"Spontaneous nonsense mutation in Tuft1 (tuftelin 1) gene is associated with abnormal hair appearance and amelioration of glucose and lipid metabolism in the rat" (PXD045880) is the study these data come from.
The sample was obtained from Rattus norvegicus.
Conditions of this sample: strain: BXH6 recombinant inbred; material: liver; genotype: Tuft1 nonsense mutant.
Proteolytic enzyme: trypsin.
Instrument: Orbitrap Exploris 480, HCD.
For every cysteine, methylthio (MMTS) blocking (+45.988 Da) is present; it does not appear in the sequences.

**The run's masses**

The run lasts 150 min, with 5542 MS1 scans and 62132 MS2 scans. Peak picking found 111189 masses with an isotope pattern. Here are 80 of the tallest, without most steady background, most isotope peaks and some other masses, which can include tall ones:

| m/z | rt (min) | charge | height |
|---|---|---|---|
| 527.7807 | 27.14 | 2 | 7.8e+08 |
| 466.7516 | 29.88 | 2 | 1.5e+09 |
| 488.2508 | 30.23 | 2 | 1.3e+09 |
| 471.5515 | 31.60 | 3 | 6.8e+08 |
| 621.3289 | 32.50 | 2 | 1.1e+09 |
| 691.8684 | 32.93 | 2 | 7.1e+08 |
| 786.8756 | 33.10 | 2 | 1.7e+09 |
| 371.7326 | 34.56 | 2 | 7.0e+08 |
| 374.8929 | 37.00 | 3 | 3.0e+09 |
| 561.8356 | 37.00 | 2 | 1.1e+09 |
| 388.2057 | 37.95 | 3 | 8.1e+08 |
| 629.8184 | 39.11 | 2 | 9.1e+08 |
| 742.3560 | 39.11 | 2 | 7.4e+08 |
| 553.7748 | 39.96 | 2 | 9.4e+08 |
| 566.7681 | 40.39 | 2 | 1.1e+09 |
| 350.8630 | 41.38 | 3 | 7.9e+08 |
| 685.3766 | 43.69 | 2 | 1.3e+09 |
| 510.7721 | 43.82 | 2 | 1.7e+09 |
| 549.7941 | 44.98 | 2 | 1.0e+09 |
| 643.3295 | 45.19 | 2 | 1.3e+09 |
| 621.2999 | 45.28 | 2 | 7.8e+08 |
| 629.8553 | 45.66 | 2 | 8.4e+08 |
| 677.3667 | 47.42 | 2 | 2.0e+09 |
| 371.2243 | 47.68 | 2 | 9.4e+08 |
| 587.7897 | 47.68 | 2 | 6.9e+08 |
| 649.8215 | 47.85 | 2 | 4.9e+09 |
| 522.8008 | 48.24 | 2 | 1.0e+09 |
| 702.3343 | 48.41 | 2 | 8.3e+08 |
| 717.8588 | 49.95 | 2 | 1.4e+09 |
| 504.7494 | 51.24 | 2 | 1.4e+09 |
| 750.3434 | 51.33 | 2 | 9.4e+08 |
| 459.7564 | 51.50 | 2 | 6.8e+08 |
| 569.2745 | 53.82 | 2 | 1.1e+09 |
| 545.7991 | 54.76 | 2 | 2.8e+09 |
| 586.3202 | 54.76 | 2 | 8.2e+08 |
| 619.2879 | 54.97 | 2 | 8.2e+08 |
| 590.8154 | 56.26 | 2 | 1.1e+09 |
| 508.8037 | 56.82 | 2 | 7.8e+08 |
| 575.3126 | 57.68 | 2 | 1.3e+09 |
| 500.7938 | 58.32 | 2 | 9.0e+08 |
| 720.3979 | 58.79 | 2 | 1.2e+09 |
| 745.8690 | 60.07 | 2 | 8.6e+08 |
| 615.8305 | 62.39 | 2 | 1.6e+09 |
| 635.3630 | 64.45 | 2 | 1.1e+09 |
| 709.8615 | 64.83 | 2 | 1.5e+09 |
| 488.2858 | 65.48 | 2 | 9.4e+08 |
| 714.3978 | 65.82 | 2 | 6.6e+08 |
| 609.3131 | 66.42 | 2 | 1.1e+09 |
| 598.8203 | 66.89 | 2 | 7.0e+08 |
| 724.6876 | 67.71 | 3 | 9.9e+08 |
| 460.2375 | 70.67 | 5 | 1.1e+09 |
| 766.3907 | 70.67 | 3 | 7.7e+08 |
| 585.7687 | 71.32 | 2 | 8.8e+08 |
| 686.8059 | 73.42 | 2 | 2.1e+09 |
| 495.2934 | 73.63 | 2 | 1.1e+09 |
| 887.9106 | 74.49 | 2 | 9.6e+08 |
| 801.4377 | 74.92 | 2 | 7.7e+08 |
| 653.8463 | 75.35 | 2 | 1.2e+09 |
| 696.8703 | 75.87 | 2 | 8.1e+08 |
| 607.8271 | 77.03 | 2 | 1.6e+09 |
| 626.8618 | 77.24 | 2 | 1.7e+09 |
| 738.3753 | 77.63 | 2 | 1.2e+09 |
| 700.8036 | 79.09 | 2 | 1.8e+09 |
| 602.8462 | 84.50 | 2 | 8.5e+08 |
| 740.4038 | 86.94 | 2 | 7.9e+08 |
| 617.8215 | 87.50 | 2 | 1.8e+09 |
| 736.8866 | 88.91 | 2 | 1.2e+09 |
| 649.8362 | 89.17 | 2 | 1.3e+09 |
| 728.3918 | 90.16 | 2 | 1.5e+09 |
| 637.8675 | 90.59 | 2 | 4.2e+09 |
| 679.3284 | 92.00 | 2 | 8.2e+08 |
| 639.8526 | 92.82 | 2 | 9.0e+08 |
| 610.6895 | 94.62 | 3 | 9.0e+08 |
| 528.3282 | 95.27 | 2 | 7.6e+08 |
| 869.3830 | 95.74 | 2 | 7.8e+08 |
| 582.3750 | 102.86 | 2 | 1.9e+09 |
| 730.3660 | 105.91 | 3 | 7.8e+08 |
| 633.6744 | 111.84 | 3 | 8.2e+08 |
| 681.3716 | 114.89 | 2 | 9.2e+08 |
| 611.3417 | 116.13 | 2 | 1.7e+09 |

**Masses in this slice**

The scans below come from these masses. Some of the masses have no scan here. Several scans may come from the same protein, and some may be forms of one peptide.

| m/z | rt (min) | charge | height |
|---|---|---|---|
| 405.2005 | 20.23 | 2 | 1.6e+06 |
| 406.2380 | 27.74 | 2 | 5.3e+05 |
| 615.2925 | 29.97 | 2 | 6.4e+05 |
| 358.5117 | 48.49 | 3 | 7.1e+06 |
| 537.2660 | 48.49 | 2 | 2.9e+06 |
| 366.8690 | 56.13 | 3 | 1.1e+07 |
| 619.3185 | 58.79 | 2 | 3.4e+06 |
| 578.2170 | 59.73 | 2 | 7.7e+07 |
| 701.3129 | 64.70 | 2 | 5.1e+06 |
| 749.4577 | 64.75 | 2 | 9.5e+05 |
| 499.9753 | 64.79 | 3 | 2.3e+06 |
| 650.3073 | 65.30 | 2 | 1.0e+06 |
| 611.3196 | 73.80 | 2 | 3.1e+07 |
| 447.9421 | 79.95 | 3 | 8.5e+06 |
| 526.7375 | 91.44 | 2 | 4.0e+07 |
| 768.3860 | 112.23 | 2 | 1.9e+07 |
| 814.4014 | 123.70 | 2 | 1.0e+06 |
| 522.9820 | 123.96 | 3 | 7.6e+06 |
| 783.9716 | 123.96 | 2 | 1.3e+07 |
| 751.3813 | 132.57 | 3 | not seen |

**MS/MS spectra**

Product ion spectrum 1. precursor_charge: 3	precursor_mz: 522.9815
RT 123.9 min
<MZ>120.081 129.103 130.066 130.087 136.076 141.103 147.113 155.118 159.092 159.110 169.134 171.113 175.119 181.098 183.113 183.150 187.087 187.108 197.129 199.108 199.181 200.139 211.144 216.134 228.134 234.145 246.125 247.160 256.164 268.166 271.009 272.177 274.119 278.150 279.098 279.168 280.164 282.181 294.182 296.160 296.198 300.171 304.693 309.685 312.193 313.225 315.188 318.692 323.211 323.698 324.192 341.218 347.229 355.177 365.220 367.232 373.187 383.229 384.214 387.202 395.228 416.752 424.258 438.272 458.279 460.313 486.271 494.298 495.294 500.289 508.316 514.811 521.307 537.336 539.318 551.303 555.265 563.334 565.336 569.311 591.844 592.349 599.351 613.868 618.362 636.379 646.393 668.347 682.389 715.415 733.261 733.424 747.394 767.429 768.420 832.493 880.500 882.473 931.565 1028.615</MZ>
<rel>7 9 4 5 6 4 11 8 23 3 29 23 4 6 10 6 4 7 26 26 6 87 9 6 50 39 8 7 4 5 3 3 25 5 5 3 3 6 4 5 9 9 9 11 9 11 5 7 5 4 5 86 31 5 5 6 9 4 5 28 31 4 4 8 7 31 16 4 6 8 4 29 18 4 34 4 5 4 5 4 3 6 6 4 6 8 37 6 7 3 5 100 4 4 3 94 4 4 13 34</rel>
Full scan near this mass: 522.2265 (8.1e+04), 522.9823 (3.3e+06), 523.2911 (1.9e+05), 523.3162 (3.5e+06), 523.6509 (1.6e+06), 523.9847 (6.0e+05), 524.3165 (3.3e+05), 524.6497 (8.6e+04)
Peak identities:
129.10: y1-H2O+
130.09: y1-NH3+
147.11: y1+
159.09: W immonium
169.13: PV-CO internal
171.11: PT-CO internal
181.10: PT-H2O internal
183.15: LP-CO internal
187.11: VS internal
197.13: PV internal
199.11: PT internal
200.14: a2+
211.14: LP internal
216.13: y2-H2O+
228.13: b2+
234.15: y2+
246.13: SW-CO internal
272.18: WL-CO internal
274.12: SW internal
278.15: PTP-H2O internal
294.18: LPT-H2O internal
296.16: PTP internal
296.20: PVV internal
300.17: WL internal
312.19: LPT internal
313.23: a3+
315.19: y5-NH3++
323.21: b3-H2O+
323.70: y5++
324.19: b3-NH3+
341.22: b3+
347.23: y3+
355.18: VSW-H2O internal
373.19: VSW internal
383.23: PVVS internal
387.20: SWL internal
395.23: PTPV internal
416.75: y7++
438.27: b4+
460.31: y4+
486.27: VSWL internal
494.30: PTPVV internal
500.29: SWLI internal
514.81: y9++
521.31: b5-H2O+
539.32: b5+
565.34: y10++
569.31: PVVSW internal
618.36: b6-H2O+
646.39: y5+
682.39: PVVSWL internal
715.42: y6-H2O+
733.42: y6+
832.49: y7+
931.57: y8+
1028.62: y9+
Match: NLLPTPVVSWLISK (high, 99%)
Source protein: Flavin-containing monooxygenase 1 (Fmo1, P36365)

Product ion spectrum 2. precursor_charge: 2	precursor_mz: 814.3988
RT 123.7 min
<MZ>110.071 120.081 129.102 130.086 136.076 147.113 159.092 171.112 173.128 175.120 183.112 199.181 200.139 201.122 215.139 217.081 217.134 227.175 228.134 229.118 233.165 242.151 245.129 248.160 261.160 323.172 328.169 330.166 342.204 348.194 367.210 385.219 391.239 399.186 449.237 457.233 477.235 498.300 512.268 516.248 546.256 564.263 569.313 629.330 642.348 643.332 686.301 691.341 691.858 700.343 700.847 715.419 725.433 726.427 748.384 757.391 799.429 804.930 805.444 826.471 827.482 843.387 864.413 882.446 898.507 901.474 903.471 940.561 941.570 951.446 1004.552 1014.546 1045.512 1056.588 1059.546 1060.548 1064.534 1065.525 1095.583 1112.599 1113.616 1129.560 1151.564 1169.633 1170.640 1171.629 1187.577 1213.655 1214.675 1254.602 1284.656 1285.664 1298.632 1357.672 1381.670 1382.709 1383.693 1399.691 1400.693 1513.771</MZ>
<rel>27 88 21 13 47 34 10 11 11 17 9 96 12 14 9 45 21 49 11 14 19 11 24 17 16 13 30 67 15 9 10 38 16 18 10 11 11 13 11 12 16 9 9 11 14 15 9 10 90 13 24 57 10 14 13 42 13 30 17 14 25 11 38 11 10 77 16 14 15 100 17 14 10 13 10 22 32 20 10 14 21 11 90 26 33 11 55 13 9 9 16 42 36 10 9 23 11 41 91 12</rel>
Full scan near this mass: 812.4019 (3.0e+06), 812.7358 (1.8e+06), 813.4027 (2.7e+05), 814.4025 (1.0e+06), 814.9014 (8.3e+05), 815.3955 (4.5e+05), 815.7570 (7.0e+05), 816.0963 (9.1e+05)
Peak identities:
120.08: F immonium
129.10: y1-H2O+
130.09: y1-NH3+
147.11: y1+
217.08: b2+
228.13: GGI internal
330.17: b3+
348.19: LFS internal
391.24: y3+
449.24: a4+
477.24: b4+
546.26: b5-H2O+
564.26: b5+
569.31: PGGIML internal
715.42: y7+
864.41: y8+
951.45: y9+
1064.53: y10+
1151.56: y11+
1298.63: y12+
Match: TDLFSISCPGGIMLK (high, 99%)
Source protein: Apolipoprotein M (Apom, P14630)

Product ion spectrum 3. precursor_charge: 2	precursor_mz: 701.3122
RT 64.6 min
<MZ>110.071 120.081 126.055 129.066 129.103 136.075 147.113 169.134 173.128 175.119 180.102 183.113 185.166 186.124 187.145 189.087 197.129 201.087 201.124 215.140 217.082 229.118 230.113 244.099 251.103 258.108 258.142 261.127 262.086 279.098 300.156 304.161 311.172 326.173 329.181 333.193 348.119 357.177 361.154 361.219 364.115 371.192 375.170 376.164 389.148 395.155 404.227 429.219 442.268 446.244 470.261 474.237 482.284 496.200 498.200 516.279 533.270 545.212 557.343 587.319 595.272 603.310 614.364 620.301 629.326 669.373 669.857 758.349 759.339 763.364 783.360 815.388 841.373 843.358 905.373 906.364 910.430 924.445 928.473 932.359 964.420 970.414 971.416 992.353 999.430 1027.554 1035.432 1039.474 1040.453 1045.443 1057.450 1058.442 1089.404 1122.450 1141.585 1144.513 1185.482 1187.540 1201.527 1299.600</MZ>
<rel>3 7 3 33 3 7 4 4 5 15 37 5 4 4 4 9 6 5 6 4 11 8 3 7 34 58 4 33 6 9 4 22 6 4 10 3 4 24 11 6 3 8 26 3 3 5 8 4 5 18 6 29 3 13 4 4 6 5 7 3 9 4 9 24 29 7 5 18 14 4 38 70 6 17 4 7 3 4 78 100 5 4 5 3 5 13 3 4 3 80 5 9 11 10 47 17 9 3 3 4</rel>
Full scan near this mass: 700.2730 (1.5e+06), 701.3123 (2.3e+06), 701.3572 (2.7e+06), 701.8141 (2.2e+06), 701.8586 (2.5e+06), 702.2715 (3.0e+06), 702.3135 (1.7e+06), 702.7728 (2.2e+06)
Peak identities:
129.07: b2+
136.08: Y immonium
175.12: y1+
230.11: a3+
258.11: b3+
300.16: AEV internal
329.18: a4+
357.18: b4+
404.23: y4+
442.27: a5+
470.26: b5+
533.27: y5+
620.30: y6+
783.36: y7+
932.36: y8+
1045.44: y9+
1122.45: b11-H2O+
1144.51: y10+
Match: GAEVLCYSEAASR (high, 99%)
Source protein: Metalloreductase STEAP4 (Steap4, Q4V8K1)
Probably co-isolated: IM[+15.9949]NVIGEPIDER, charge 2, m/z 701.36; its peaks: b2+ 261.13, y2+ 304.16, b3+ 375.17, b4+ 474.24, b5+ 587.32, y5+ 629.33, y7+ 815.39, y8+ 928.47, y10+ 1141.59

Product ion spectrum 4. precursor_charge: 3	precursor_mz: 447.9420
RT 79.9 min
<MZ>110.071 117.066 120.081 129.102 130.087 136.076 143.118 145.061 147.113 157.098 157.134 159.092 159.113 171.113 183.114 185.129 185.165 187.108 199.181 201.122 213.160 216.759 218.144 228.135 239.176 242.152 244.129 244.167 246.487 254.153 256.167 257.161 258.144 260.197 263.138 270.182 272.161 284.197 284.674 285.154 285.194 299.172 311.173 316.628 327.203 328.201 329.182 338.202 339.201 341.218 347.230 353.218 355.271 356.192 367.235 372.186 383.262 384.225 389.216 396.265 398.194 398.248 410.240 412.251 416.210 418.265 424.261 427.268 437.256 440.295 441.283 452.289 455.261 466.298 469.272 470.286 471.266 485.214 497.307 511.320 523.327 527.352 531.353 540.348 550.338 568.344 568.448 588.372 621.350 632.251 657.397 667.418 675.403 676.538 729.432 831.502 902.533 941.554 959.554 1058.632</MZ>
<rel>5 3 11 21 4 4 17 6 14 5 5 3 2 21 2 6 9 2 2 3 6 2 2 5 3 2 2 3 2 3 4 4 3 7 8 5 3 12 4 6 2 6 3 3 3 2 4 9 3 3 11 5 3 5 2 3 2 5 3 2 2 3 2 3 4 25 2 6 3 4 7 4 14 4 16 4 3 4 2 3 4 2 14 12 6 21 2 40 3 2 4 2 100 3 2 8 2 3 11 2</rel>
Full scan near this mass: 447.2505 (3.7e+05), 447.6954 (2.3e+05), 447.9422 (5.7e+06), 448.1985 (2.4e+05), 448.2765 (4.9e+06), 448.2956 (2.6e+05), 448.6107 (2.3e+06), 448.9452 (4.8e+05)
Peak identities:
117.07: SG-CO internal
129.10: y1-H2O+
130.09: y1-NH3+
143.12: a2+
145.06: SG internal
147.11: y1+
157.10: VG internal
157.13: AI-CO internal
159.11: VS-CO internal
171.11: b2+
185.13: AI internal
185.17: IV-CO internal
187.11: VS internal
201.12: y4-NH3++
213.16: IV internal
228.14: VGA internal
244.13: GVS internal
258.14: SGL internal
260.20: y2+
270.18: IVG internal
272.16: LAS internal
284.20: b3+
285.15: VGAG internal
329.18: SGLA internal
338.20: y7++
341.22: AIVG internal
347.23: y3+
355.27: a4+
383.26: b4+
418.27: y4+
511.32: b6+
531.35: y5+
540.35: a7+
550.34: b7-H2O+
568.34: b7+
588.37: y6+
657.40: y7-H2O+
667.42: b8+
675.40: y7+
831.50: y9+
902.53: y10+
941.55: y11-H2O+
959.55: y11+
1058.63: y12+
Match: VAIVGAGVSGLASIK (high, 99%)
Source protein: Flavin-containing monooxygenase 1 (Fmo1, P36365)

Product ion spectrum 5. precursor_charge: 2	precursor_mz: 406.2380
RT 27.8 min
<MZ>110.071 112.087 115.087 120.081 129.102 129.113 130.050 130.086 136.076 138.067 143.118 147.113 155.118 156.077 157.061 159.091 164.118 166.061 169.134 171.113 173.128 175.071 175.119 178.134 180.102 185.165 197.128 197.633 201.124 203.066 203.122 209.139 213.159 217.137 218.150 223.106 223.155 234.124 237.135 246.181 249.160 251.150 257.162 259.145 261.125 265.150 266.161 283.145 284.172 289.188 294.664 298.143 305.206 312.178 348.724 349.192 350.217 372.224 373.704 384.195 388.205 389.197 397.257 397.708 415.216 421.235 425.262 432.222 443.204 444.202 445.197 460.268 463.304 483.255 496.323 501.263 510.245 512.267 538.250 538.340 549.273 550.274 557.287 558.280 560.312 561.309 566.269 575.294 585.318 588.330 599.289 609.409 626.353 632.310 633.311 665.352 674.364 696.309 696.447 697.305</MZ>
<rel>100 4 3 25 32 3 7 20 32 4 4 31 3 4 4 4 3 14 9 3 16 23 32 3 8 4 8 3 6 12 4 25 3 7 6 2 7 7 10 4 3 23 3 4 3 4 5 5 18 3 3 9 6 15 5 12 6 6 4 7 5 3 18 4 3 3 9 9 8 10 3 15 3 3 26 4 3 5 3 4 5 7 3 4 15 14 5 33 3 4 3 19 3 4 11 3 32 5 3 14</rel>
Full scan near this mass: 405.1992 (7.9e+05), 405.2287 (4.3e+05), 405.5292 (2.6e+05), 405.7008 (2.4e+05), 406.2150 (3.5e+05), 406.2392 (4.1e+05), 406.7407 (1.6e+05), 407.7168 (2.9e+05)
Peak identities:
110.07: H immonium
129.10: y1-H2O+
130.09: y1-NH3+
147.11: y1+
175.07: a2+
203.07: b2+
266.16: y2-H2O+
284.17: y2+
298.14: b3-H2O+
305.21: y5++
348.72: y6++
350.22: VLH internal
397.26: y3+
415.22: b4+
463.30: LVLH internal
496.32: y4+
609.41: y5+
696.45: y6+
Match: DSLVLHK (high, 99%)
Source protein: Ribosomal RNA processing 1 (Rrp1, Q5M9F3)

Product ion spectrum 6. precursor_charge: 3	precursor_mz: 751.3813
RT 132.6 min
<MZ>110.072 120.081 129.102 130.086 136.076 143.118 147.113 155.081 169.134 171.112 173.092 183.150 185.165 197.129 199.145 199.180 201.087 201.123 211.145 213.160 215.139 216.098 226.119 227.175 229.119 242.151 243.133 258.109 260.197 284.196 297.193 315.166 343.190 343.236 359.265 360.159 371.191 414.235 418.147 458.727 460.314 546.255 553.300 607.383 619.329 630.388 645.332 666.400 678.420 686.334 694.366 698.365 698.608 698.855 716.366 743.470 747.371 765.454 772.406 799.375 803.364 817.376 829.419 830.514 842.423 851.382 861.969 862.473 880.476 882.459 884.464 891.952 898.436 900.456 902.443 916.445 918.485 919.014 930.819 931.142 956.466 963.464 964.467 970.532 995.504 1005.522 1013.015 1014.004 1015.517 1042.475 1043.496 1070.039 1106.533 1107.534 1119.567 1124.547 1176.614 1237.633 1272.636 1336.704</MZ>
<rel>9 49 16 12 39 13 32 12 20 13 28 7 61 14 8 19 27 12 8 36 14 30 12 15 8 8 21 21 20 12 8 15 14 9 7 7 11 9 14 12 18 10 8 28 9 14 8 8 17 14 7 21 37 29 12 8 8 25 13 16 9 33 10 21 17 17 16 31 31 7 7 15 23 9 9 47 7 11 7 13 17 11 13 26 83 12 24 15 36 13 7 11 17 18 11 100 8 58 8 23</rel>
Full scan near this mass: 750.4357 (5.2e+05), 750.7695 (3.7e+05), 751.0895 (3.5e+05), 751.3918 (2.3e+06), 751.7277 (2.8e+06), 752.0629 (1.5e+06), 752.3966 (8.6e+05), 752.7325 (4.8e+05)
Peak identities:
120.08: F immonium
129.10: y1-H2O+
130.09: y1-NH3+
143.12: GI-CO internal
147.11: y1+
171.11: GI internal
173.09: a2+
185.17: VI-CO internal
199.15: VV internal
201.09: b2+
201.12: IS internal
213.16: VI internal
215.14: IE-CO internal
229.12: VE internal
243.13: IE internal
258.11: b3+
260.20: y2+
359.27: y3+
360.16: VEM internal
371.19: b4+
460.31: y4+
607.38: y5+
678.42: y6+
686.33: b7+
765.45: y7+
817.38: b8+
862.47: y8-H2O+
880.48: y8+
898.44: b9-H2O+
916.45: b9+
995.50: y9+
1015.52: b10+
1106.53: y10-H2O+
1107.53: y10-H2O+ M+1
1124.55: y10+
1237.63: y11+
1336.70: y12+
Match: AEGISVEMVVIEDDSAFTVLK (high, 99%)
Source protein: Triokinase/FMN cyclase (Tkfc, Q4KLZ6)

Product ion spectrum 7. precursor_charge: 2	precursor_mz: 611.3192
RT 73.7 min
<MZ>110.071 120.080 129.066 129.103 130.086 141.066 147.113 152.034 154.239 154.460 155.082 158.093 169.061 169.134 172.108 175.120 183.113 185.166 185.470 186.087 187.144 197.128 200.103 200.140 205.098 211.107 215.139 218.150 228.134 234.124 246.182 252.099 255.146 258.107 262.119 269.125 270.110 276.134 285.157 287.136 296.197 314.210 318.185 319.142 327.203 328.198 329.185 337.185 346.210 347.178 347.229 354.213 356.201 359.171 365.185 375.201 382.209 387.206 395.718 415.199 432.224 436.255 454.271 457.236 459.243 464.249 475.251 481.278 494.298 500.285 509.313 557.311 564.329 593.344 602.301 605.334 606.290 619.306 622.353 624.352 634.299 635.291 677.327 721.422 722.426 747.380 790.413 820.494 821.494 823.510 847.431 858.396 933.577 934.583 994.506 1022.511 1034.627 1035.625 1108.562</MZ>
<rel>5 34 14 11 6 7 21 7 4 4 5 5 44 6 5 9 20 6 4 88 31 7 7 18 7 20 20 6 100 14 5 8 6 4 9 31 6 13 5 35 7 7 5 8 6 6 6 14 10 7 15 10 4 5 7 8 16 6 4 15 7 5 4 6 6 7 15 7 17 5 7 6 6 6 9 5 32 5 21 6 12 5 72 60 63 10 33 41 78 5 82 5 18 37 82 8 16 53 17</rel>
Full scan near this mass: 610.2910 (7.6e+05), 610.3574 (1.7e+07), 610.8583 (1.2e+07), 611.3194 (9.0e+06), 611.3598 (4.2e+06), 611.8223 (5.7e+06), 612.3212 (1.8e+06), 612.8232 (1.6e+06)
Peak identities:
120.08: F immonium
129.10: y1-H2O+
130.09: y1-NH3+
147.11: y1+
200.14: a2+
211.11: b2-NH3+
218.15: y2+
228.13: b2+
319.14: NFG internal
328.20: y3-H2O+
329.19: y3-NH3+
346.21: y3+
375.20: b3+
415.20: b4-NH3+
432.22: b4+
457.24: y4-H2O+
475.25: y4+
606.29: y5+
677.33: y6+
747.38: b7+
790.41: y7+
847.43: y8+
994.51: y9+
1108.56: y10+
Match: LNFGLAMEQAK (high, 99%)
Source protein: Triokinase/FMN cyclase (Tkfc, Q4KLZ6)
Probably co-isolated: GQTLVVQFTVK, charge 2, m/z 610.36; its peaks: b2+ 186.09, y2+ 246.18, b3+ 287.14, y3+ 347.23, y4+ 494.30, y5+ 622.35, y6+ 721.42, y7+ 820.49, y8+ 933.58, y9+ 1034.63

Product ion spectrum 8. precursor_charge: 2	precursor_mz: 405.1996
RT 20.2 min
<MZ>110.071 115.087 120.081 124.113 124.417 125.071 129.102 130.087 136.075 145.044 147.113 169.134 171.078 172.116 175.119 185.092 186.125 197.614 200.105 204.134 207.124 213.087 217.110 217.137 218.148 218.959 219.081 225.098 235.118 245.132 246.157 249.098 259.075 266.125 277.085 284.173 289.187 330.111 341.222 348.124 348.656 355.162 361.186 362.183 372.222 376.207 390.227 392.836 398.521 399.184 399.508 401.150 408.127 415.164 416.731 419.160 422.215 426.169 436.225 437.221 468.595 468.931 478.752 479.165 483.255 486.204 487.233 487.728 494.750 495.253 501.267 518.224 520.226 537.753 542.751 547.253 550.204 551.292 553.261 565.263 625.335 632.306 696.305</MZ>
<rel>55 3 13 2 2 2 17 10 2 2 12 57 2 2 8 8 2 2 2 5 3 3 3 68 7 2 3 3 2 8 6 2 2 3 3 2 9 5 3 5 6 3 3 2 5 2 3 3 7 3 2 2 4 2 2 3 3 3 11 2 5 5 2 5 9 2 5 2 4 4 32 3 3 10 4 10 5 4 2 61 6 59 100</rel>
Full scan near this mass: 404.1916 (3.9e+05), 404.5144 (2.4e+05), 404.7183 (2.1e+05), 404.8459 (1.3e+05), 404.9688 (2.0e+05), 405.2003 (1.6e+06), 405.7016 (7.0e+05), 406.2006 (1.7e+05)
Peak identities:
129.10: y1-H2O+
130.09: y1-NH3+
147.11: y1+
217.14: a2+
218.15: y2+
245.13: b2+
289.19: y3+
330.11: EM[+15.9949]A-H2O internal
348.12: EM[+15.9949]A internal
348.66: y6++
372.22: y4-CH4SO+
408.13: MEM[+15.9949] internal
419.16: EM[+15.9949]AA internal
436.23: y4+
479.17: MEM[+15.9949]A internal
501.27: y5-CH4SO+
547.25: y5-H2O+
565.26: y5+
632.31: y6-CH4SO+
696.31: y6+
Match: IMEM[+15.9949]AAK (high, 99%)
Source protein: 4-trimethylaminobutyraldehyde dehydrogenase (Aldh9a1, Q9JLJ3)

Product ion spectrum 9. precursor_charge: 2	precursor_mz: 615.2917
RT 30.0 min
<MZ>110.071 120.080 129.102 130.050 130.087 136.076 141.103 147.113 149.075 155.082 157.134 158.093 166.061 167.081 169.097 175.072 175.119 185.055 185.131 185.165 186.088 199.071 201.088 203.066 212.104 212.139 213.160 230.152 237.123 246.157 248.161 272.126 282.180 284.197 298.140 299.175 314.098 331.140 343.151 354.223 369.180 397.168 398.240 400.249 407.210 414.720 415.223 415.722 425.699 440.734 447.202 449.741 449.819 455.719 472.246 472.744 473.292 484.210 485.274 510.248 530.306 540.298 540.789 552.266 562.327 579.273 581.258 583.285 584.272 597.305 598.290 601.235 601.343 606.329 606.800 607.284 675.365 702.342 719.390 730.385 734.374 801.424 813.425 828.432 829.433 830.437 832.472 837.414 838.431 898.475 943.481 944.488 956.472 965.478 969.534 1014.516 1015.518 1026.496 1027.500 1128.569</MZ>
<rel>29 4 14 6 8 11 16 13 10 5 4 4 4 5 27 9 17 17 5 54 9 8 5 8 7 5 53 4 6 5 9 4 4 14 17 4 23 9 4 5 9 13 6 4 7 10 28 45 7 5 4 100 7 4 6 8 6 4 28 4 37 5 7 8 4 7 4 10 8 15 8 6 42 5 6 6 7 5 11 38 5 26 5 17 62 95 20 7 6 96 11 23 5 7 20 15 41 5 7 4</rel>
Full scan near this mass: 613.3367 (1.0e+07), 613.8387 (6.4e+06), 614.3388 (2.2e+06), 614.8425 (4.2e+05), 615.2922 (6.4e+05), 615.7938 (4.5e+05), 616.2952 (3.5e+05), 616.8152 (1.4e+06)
Peak identities:
158.09: y1-NH3+
175.07: a2+
175.12: y1+
185.06: b2-H2O+
186.09: AGG internal
203.07: b2+
272.13: AEA internal
298.14: EPA internal
314.10: b3-H2O+
369.18: PAEA internal
440.73: y9-H2O++
449.74: y9++
530.31: y5+
601.34: y6+
730.39: y7+
801.42: y8+
898.48: y9+
Match: DSEPAEAGGIQR (high, 99%)
Source protein: Sorting nexin 9 (Snx9, A0A8I6A3C7)

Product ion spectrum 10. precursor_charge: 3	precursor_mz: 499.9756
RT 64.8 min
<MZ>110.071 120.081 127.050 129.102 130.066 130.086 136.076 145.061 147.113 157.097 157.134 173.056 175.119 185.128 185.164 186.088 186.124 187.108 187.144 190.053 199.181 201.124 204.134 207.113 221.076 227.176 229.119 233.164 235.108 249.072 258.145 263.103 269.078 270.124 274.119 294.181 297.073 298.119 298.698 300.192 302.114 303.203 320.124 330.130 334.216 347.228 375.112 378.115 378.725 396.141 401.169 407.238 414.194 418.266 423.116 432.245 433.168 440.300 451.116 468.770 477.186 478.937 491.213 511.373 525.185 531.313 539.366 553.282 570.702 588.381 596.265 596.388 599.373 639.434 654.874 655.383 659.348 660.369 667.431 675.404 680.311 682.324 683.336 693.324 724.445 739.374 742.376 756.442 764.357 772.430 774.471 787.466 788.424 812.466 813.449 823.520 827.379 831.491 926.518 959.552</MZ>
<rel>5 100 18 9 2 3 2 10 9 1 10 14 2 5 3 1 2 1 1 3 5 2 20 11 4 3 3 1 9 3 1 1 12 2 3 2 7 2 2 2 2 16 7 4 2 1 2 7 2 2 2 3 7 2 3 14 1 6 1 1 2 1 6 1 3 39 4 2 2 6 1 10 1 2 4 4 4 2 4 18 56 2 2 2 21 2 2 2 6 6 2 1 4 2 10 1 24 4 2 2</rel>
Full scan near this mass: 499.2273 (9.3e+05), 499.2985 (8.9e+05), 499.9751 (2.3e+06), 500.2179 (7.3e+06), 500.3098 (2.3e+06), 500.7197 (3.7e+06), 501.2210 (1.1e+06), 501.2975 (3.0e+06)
Relative to scan 4, the neutral mass is about 156.10 Da heavier. Shared peaks include scan 4's y1+, y3+, y4+, y7+, y9+ and y11+. Shifted by that mass: that scan's b3+ to 440.30 (b4+ here), b4+ to 539.37 (b5+ here), b6+ to 667.43 (b7+ here), b7+ to 724.45 (b8+ here), b8+ to 823.52 (b9+ here).
Peak identities:
120.08: b2-NH3++
129.10: y1-H2O+
130.09: y1-NH3+
147.11: y1+
186.09: GAG internal
201.12: y4-NH3++
258.15: SGL internal
298.70: b6++
334.22: b7++
347.23: y3+
418.27: y4+
440.30: b4+
511.37: a5+
539.37: b5+
596.39: b6+
639.43: a7+
667.43: b7+
675.40: y7+
724.45: b8+
774.47: y8+
823.52: b9+
831.49: y9+
959.55: y11+
Match: RVAIVGAGVSGLASIK (high, 99%)
Source protein: Flavin-containing monooxygenase 1 (Fmo1, P36365)
Probably co-isolated: GDFCVEVGK, charge 2, m/z 500.22; its peaks: b2+ 173.06, y2+ 204.13, y3+ 303.20, b3+ 320.12, y4+ 432.25, y5+ 531.31, y6+ 680.31, y7+ 827.38

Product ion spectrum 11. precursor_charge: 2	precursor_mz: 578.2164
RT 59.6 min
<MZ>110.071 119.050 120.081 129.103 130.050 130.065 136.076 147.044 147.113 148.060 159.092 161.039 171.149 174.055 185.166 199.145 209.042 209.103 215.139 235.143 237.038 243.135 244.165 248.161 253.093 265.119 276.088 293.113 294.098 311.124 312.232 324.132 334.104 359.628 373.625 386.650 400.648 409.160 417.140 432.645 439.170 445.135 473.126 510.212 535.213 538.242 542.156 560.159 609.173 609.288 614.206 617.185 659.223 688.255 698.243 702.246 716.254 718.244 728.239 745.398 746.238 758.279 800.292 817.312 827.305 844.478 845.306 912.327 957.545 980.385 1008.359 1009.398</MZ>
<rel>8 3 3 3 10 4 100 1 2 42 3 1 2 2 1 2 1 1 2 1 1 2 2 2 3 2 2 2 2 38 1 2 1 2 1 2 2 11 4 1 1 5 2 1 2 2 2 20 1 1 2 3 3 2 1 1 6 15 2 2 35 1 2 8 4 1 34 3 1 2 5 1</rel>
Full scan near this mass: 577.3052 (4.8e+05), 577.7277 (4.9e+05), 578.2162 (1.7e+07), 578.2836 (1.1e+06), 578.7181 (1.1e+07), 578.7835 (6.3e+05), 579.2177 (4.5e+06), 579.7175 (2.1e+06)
Peak identities:
110.07: H immonium
130.05: y1-H2O+
136.08: Y immonium
148.06: y1+
159.09: W immonium
209.04: a2+
209.10: AH internal
237.04: b2+
253.09: HD internal
293.11: y2-H2O+
311.12: y2+
324.13: AHD internal
373.63: b6++
417.14: a4+
439.17: HDW internal
445.14: b4+
473.13: CAHD internal
510.21: AHDW internal
538.24: HDWV internal
560.16: b5+
718.24: a6+
746.24: b6+
817.31: a7+
845.31: b7+
Match: SCAHDWVYE (high, 99%)
Source protein: Nucleoside diphosphate kinase B (Nme2, P19804)

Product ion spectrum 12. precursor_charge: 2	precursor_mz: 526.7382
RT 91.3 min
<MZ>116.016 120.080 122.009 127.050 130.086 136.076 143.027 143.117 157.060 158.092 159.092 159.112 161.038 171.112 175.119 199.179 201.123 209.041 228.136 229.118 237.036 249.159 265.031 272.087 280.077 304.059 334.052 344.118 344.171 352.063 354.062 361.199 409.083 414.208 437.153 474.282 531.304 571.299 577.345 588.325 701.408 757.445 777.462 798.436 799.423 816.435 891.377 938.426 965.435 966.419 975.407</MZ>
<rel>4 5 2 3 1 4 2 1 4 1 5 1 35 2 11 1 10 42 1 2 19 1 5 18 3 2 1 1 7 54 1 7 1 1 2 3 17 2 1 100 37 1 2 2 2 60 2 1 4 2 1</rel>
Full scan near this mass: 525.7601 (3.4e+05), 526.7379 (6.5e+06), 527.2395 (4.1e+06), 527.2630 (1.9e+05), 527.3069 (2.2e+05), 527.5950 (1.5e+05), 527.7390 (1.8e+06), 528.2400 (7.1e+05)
Peak identities:
143.12: LG-CO internal
158.09: y1-NH3+
159.09: W immonium
171.11: LG internal
175.12: y1+
201.12: DL-CO internal
209.04: a2+
228.14: LGG internal
229.12: DL internal
237.04: b2+
265.03: CD internal
334.05: b3-H2O+
344.17: y2-NH3+
352.06: b3+
361.20: y2+
474.28: y3+
531.30: y4+
571.30: y5-NH3+
588.33: y5+
701.41: y6+
816.44: y7+
965.44: y8+
Match: SCDLGGLWR (high, 99%)
Source protein: Flavin-containing monooxygenase 1 (Fmo1, P36365)

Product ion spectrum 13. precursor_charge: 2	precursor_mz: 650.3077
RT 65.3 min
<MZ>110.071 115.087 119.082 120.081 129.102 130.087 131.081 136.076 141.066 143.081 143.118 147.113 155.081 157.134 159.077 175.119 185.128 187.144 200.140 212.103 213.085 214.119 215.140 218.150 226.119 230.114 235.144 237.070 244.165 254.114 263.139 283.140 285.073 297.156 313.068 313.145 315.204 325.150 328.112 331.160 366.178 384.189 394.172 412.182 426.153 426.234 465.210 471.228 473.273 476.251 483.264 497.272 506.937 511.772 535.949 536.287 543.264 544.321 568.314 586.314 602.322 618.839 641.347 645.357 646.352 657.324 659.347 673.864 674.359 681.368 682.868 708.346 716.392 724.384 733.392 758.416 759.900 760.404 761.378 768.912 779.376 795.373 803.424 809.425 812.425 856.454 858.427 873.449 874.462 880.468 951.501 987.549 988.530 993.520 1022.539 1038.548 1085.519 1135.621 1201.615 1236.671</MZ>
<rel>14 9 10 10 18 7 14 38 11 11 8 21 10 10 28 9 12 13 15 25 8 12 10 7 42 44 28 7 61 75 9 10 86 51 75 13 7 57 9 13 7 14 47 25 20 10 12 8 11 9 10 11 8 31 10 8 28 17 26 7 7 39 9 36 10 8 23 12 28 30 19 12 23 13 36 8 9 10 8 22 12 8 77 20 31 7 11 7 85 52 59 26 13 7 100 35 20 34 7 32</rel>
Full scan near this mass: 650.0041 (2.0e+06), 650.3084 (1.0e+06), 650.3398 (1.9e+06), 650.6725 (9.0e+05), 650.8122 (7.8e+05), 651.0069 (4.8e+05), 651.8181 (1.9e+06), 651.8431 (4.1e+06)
Peak identities:
129.10: y1-H2O+
130.09: y1-NH3+
136.08: Y immonium
147.11: y1+
200.14: y2-H2O+
212.10: ASA-H2O internal
218.15: y2+
230.11: ASA internal
285.07: a2+
313.07: b2+
426.15: b3+
645.36: y7+
716.39: y8+
803.42: y9+
856.45: y10-H2O+
874.46: y10+
987.55: y11+
Match: CYIASAGADALAK (high, 99%)
Source protein: Striatin (Strn, P70483)

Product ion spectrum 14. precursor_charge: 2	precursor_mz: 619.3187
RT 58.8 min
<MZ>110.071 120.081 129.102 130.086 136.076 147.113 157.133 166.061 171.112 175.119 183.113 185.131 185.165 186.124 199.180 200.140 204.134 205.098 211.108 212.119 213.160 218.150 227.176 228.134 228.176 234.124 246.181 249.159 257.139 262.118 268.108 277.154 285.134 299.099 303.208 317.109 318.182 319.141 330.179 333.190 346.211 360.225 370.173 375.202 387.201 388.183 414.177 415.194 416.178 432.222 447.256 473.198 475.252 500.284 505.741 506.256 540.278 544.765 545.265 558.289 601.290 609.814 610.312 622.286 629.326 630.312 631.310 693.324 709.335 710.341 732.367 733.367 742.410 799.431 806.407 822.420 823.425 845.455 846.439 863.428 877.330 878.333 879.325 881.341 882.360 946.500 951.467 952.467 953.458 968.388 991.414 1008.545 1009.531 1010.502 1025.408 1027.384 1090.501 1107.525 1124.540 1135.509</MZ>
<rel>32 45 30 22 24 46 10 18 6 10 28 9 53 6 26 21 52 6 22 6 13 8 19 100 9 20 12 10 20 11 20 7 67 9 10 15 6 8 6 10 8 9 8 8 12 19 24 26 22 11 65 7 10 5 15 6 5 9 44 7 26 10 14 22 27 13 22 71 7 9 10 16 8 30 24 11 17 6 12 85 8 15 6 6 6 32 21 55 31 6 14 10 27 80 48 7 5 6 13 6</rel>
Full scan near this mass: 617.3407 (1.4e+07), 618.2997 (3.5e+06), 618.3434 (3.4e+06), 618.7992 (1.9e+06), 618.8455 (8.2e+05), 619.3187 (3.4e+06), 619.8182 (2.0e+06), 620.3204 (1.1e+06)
Compared with scan 7, the neutral mass is about 16.00 Da heavier. Shared peaks include that scan's b2+, b3+, b4+, y1+, y2+, y3+ and y4+. Shifted by that mass: that scan's y5+ to 622.29, y6+ to 693.32, y7+ to 806.41, y8+ to 863.43, y9+ to 1010.50.
Peak identities:
120.08: F immonium
129.10: y1-H2O+
130.09: y1-NH3+
147.11: y1+
200.14: a2+
211.11: b2-NH3+
218.15: y2+
228.13: b2+
318.18: FGL internal
319.14: NFG internal
346.21: y3+
375.20: b3+
415.19: b4-NH3+
432.22: b4+
475.25: y4+
558.29: y5-CH4SO+
610.31: parent-H2O++
622.29: y5+
629.33: y6-CH4SO+
693.32: y6+
742.41: y7-CH4SO+
799.43: y8-CH4SO+
806.41: y7+
863.43: y8+
946.50: y9-CH4SO+
1010.50: y9+
1124.54: y10+
Match: LNFGLAM[+15.9949]EQAK (high, 99%)
Source protein: Triokinase/FMN cyclase (Tkfc, Q4KLZ6)

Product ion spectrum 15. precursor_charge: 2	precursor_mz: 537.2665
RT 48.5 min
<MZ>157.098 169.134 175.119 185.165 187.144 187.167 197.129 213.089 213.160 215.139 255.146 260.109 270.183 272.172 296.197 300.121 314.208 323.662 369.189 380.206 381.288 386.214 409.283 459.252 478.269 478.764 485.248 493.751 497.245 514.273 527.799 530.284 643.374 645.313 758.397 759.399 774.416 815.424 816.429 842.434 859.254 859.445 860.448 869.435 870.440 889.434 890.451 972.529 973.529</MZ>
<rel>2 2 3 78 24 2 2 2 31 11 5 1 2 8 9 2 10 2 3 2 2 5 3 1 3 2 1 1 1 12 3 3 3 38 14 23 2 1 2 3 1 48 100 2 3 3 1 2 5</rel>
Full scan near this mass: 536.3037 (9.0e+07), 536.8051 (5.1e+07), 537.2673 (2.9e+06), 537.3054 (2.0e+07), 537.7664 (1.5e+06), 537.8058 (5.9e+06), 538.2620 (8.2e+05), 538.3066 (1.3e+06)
Peak identities:
157.10: a2+
175.12: y1+
300.12: b3+
459.25: y3+
493.75: y8++
530.28: y4+
643.37: y5+
774.42: y6+
889.43: y7+
Match: SPDMLAHFR (fairly high, 90%)
Source protein: AP-1 complex subunit gamma (Ap1g1, A0A8I5Y697)
Probably co-isolated: VITIMQNPR, charge 2, m/z 536.30; its peaks: b2+ 213.16, y2+ 272.17, b3+ 314.21, y3+ 386.21, y4+ 514.27, y5+ 645.31, y7+ 859.45

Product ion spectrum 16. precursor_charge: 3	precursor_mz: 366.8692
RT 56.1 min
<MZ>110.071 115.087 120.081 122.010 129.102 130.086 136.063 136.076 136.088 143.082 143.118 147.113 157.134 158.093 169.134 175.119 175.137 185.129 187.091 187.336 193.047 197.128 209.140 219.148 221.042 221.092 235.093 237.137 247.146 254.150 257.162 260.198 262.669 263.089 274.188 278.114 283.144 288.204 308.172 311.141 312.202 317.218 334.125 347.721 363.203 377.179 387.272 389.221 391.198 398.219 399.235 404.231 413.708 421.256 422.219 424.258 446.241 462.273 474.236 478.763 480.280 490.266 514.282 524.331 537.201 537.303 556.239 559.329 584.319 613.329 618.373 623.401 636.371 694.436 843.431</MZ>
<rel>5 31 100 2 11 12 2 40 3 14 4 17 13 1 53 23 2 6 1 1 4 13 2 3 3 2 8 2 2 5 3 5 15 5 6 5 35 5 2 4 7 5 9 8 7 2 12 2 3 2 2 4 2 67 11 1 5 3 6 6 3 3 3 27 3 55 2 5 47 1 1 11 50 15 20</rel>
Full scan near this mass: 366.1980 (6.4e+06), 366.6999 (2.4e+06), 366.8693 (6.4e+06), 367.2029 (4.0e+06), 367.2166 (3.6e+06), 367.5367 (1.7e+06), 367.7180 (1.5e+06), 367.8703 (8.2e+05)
Peak identities:
110.07: H immonium
115.09: a2+
143.08: b2+
158.09: y1-NH3+
175.12: y1+
262.67: y4++
288.20: y2+
308.17: AVH internal
312.20: y5++
334.13: ALC internal
347.72: y6++
387.27: y3+
413.71: y7-NH3++
422.22: y7++
478.76: y8++
514.28: y9++
524.33: y4+
623.40: y5+
694.44: y6+
843.43: y7+
Match: AALCAVHVIR (high, 99%)
Source protein: AP-1 complex subunit gamma (Ap1g1, A0A8I5Y697)

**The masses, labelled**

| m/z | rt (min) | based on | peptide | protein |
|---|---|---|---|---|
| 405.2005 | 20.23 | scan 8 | IMEM[+15.9949]AAK | Aldh9a1 |
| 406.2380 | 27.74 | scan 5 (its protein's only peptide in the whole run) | DSLVLHK | Rrp1 (rests on one peptide) |
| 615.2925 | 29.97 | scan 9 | DSEPAEAGGIQR | Snx9 |
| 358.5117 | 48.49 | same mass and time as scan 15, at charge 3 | SPDMLAHFR | Ap1g1 |
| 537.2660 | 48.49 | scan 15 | SPDMLAHFR | Ap1g1 |
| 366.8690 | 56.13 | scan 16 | AALCAVHVIR | Ap1g1 |
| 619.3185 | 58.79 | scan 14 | LNFGLAM[+15.9949]EQAK | Tkfc |
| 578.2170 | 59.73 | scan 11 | SCAHDWVYE | Nme2 |
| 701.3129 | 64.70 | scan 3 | GAEVLCYSEAASR | Steap4 |
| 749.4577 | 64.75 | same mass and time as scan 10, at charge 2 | RVAIVGAGVSGLASIK | Fmo1 |
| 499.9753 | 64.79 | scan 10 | RVAIVGAGVSGLASIK | Fmo1 |
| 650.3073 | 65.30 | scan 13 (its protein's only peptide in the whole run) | CYIASAGADALAK | Strn (rests on one peptide) |
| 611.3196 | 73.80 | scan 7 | LNFGLAMEQAK | Tkfc |
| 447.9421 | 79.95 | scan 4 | VAIVGAGVSGLASIK | Fmo1 |
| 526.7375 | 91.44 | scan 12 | SCDLGGLWR | Fmo1 |
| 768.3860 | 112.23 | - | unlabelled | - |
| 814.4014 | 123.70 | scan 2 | TDLFSISCPGGIMLK | Apom |
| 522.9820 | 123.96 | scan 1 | NLLPTPVVSWLISK | Fmo1 |
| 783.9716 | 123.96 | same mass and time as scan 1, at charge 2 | NLLPTPVVSWLISK | Fmo1 |
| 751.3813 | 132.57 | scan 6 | AEGISVEMVVIEDDSAFTVLK | Tkfc |

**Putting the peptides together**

- Scans 1, 4, 10 and 12: 4 peptides of Flavin-containing monooxygenase 1 (Fmo1, P36365). These scans cover residues 4-19, 34-42 and 245-258 of its 532 residues.
- Scans 6, 7 and 14: 2 peptides of Triokinase/FMN cyclase (Tkfc, Q4KLZ6). These scans cover residues 116-147 of its 578 residues.
- Scans 15 and 16: 2 peptides of AP-1 complex subunit gamma (Ap1g1, A0A8I5Y697). These scans cover residues 185-194 and 233-241 of its 850 residues.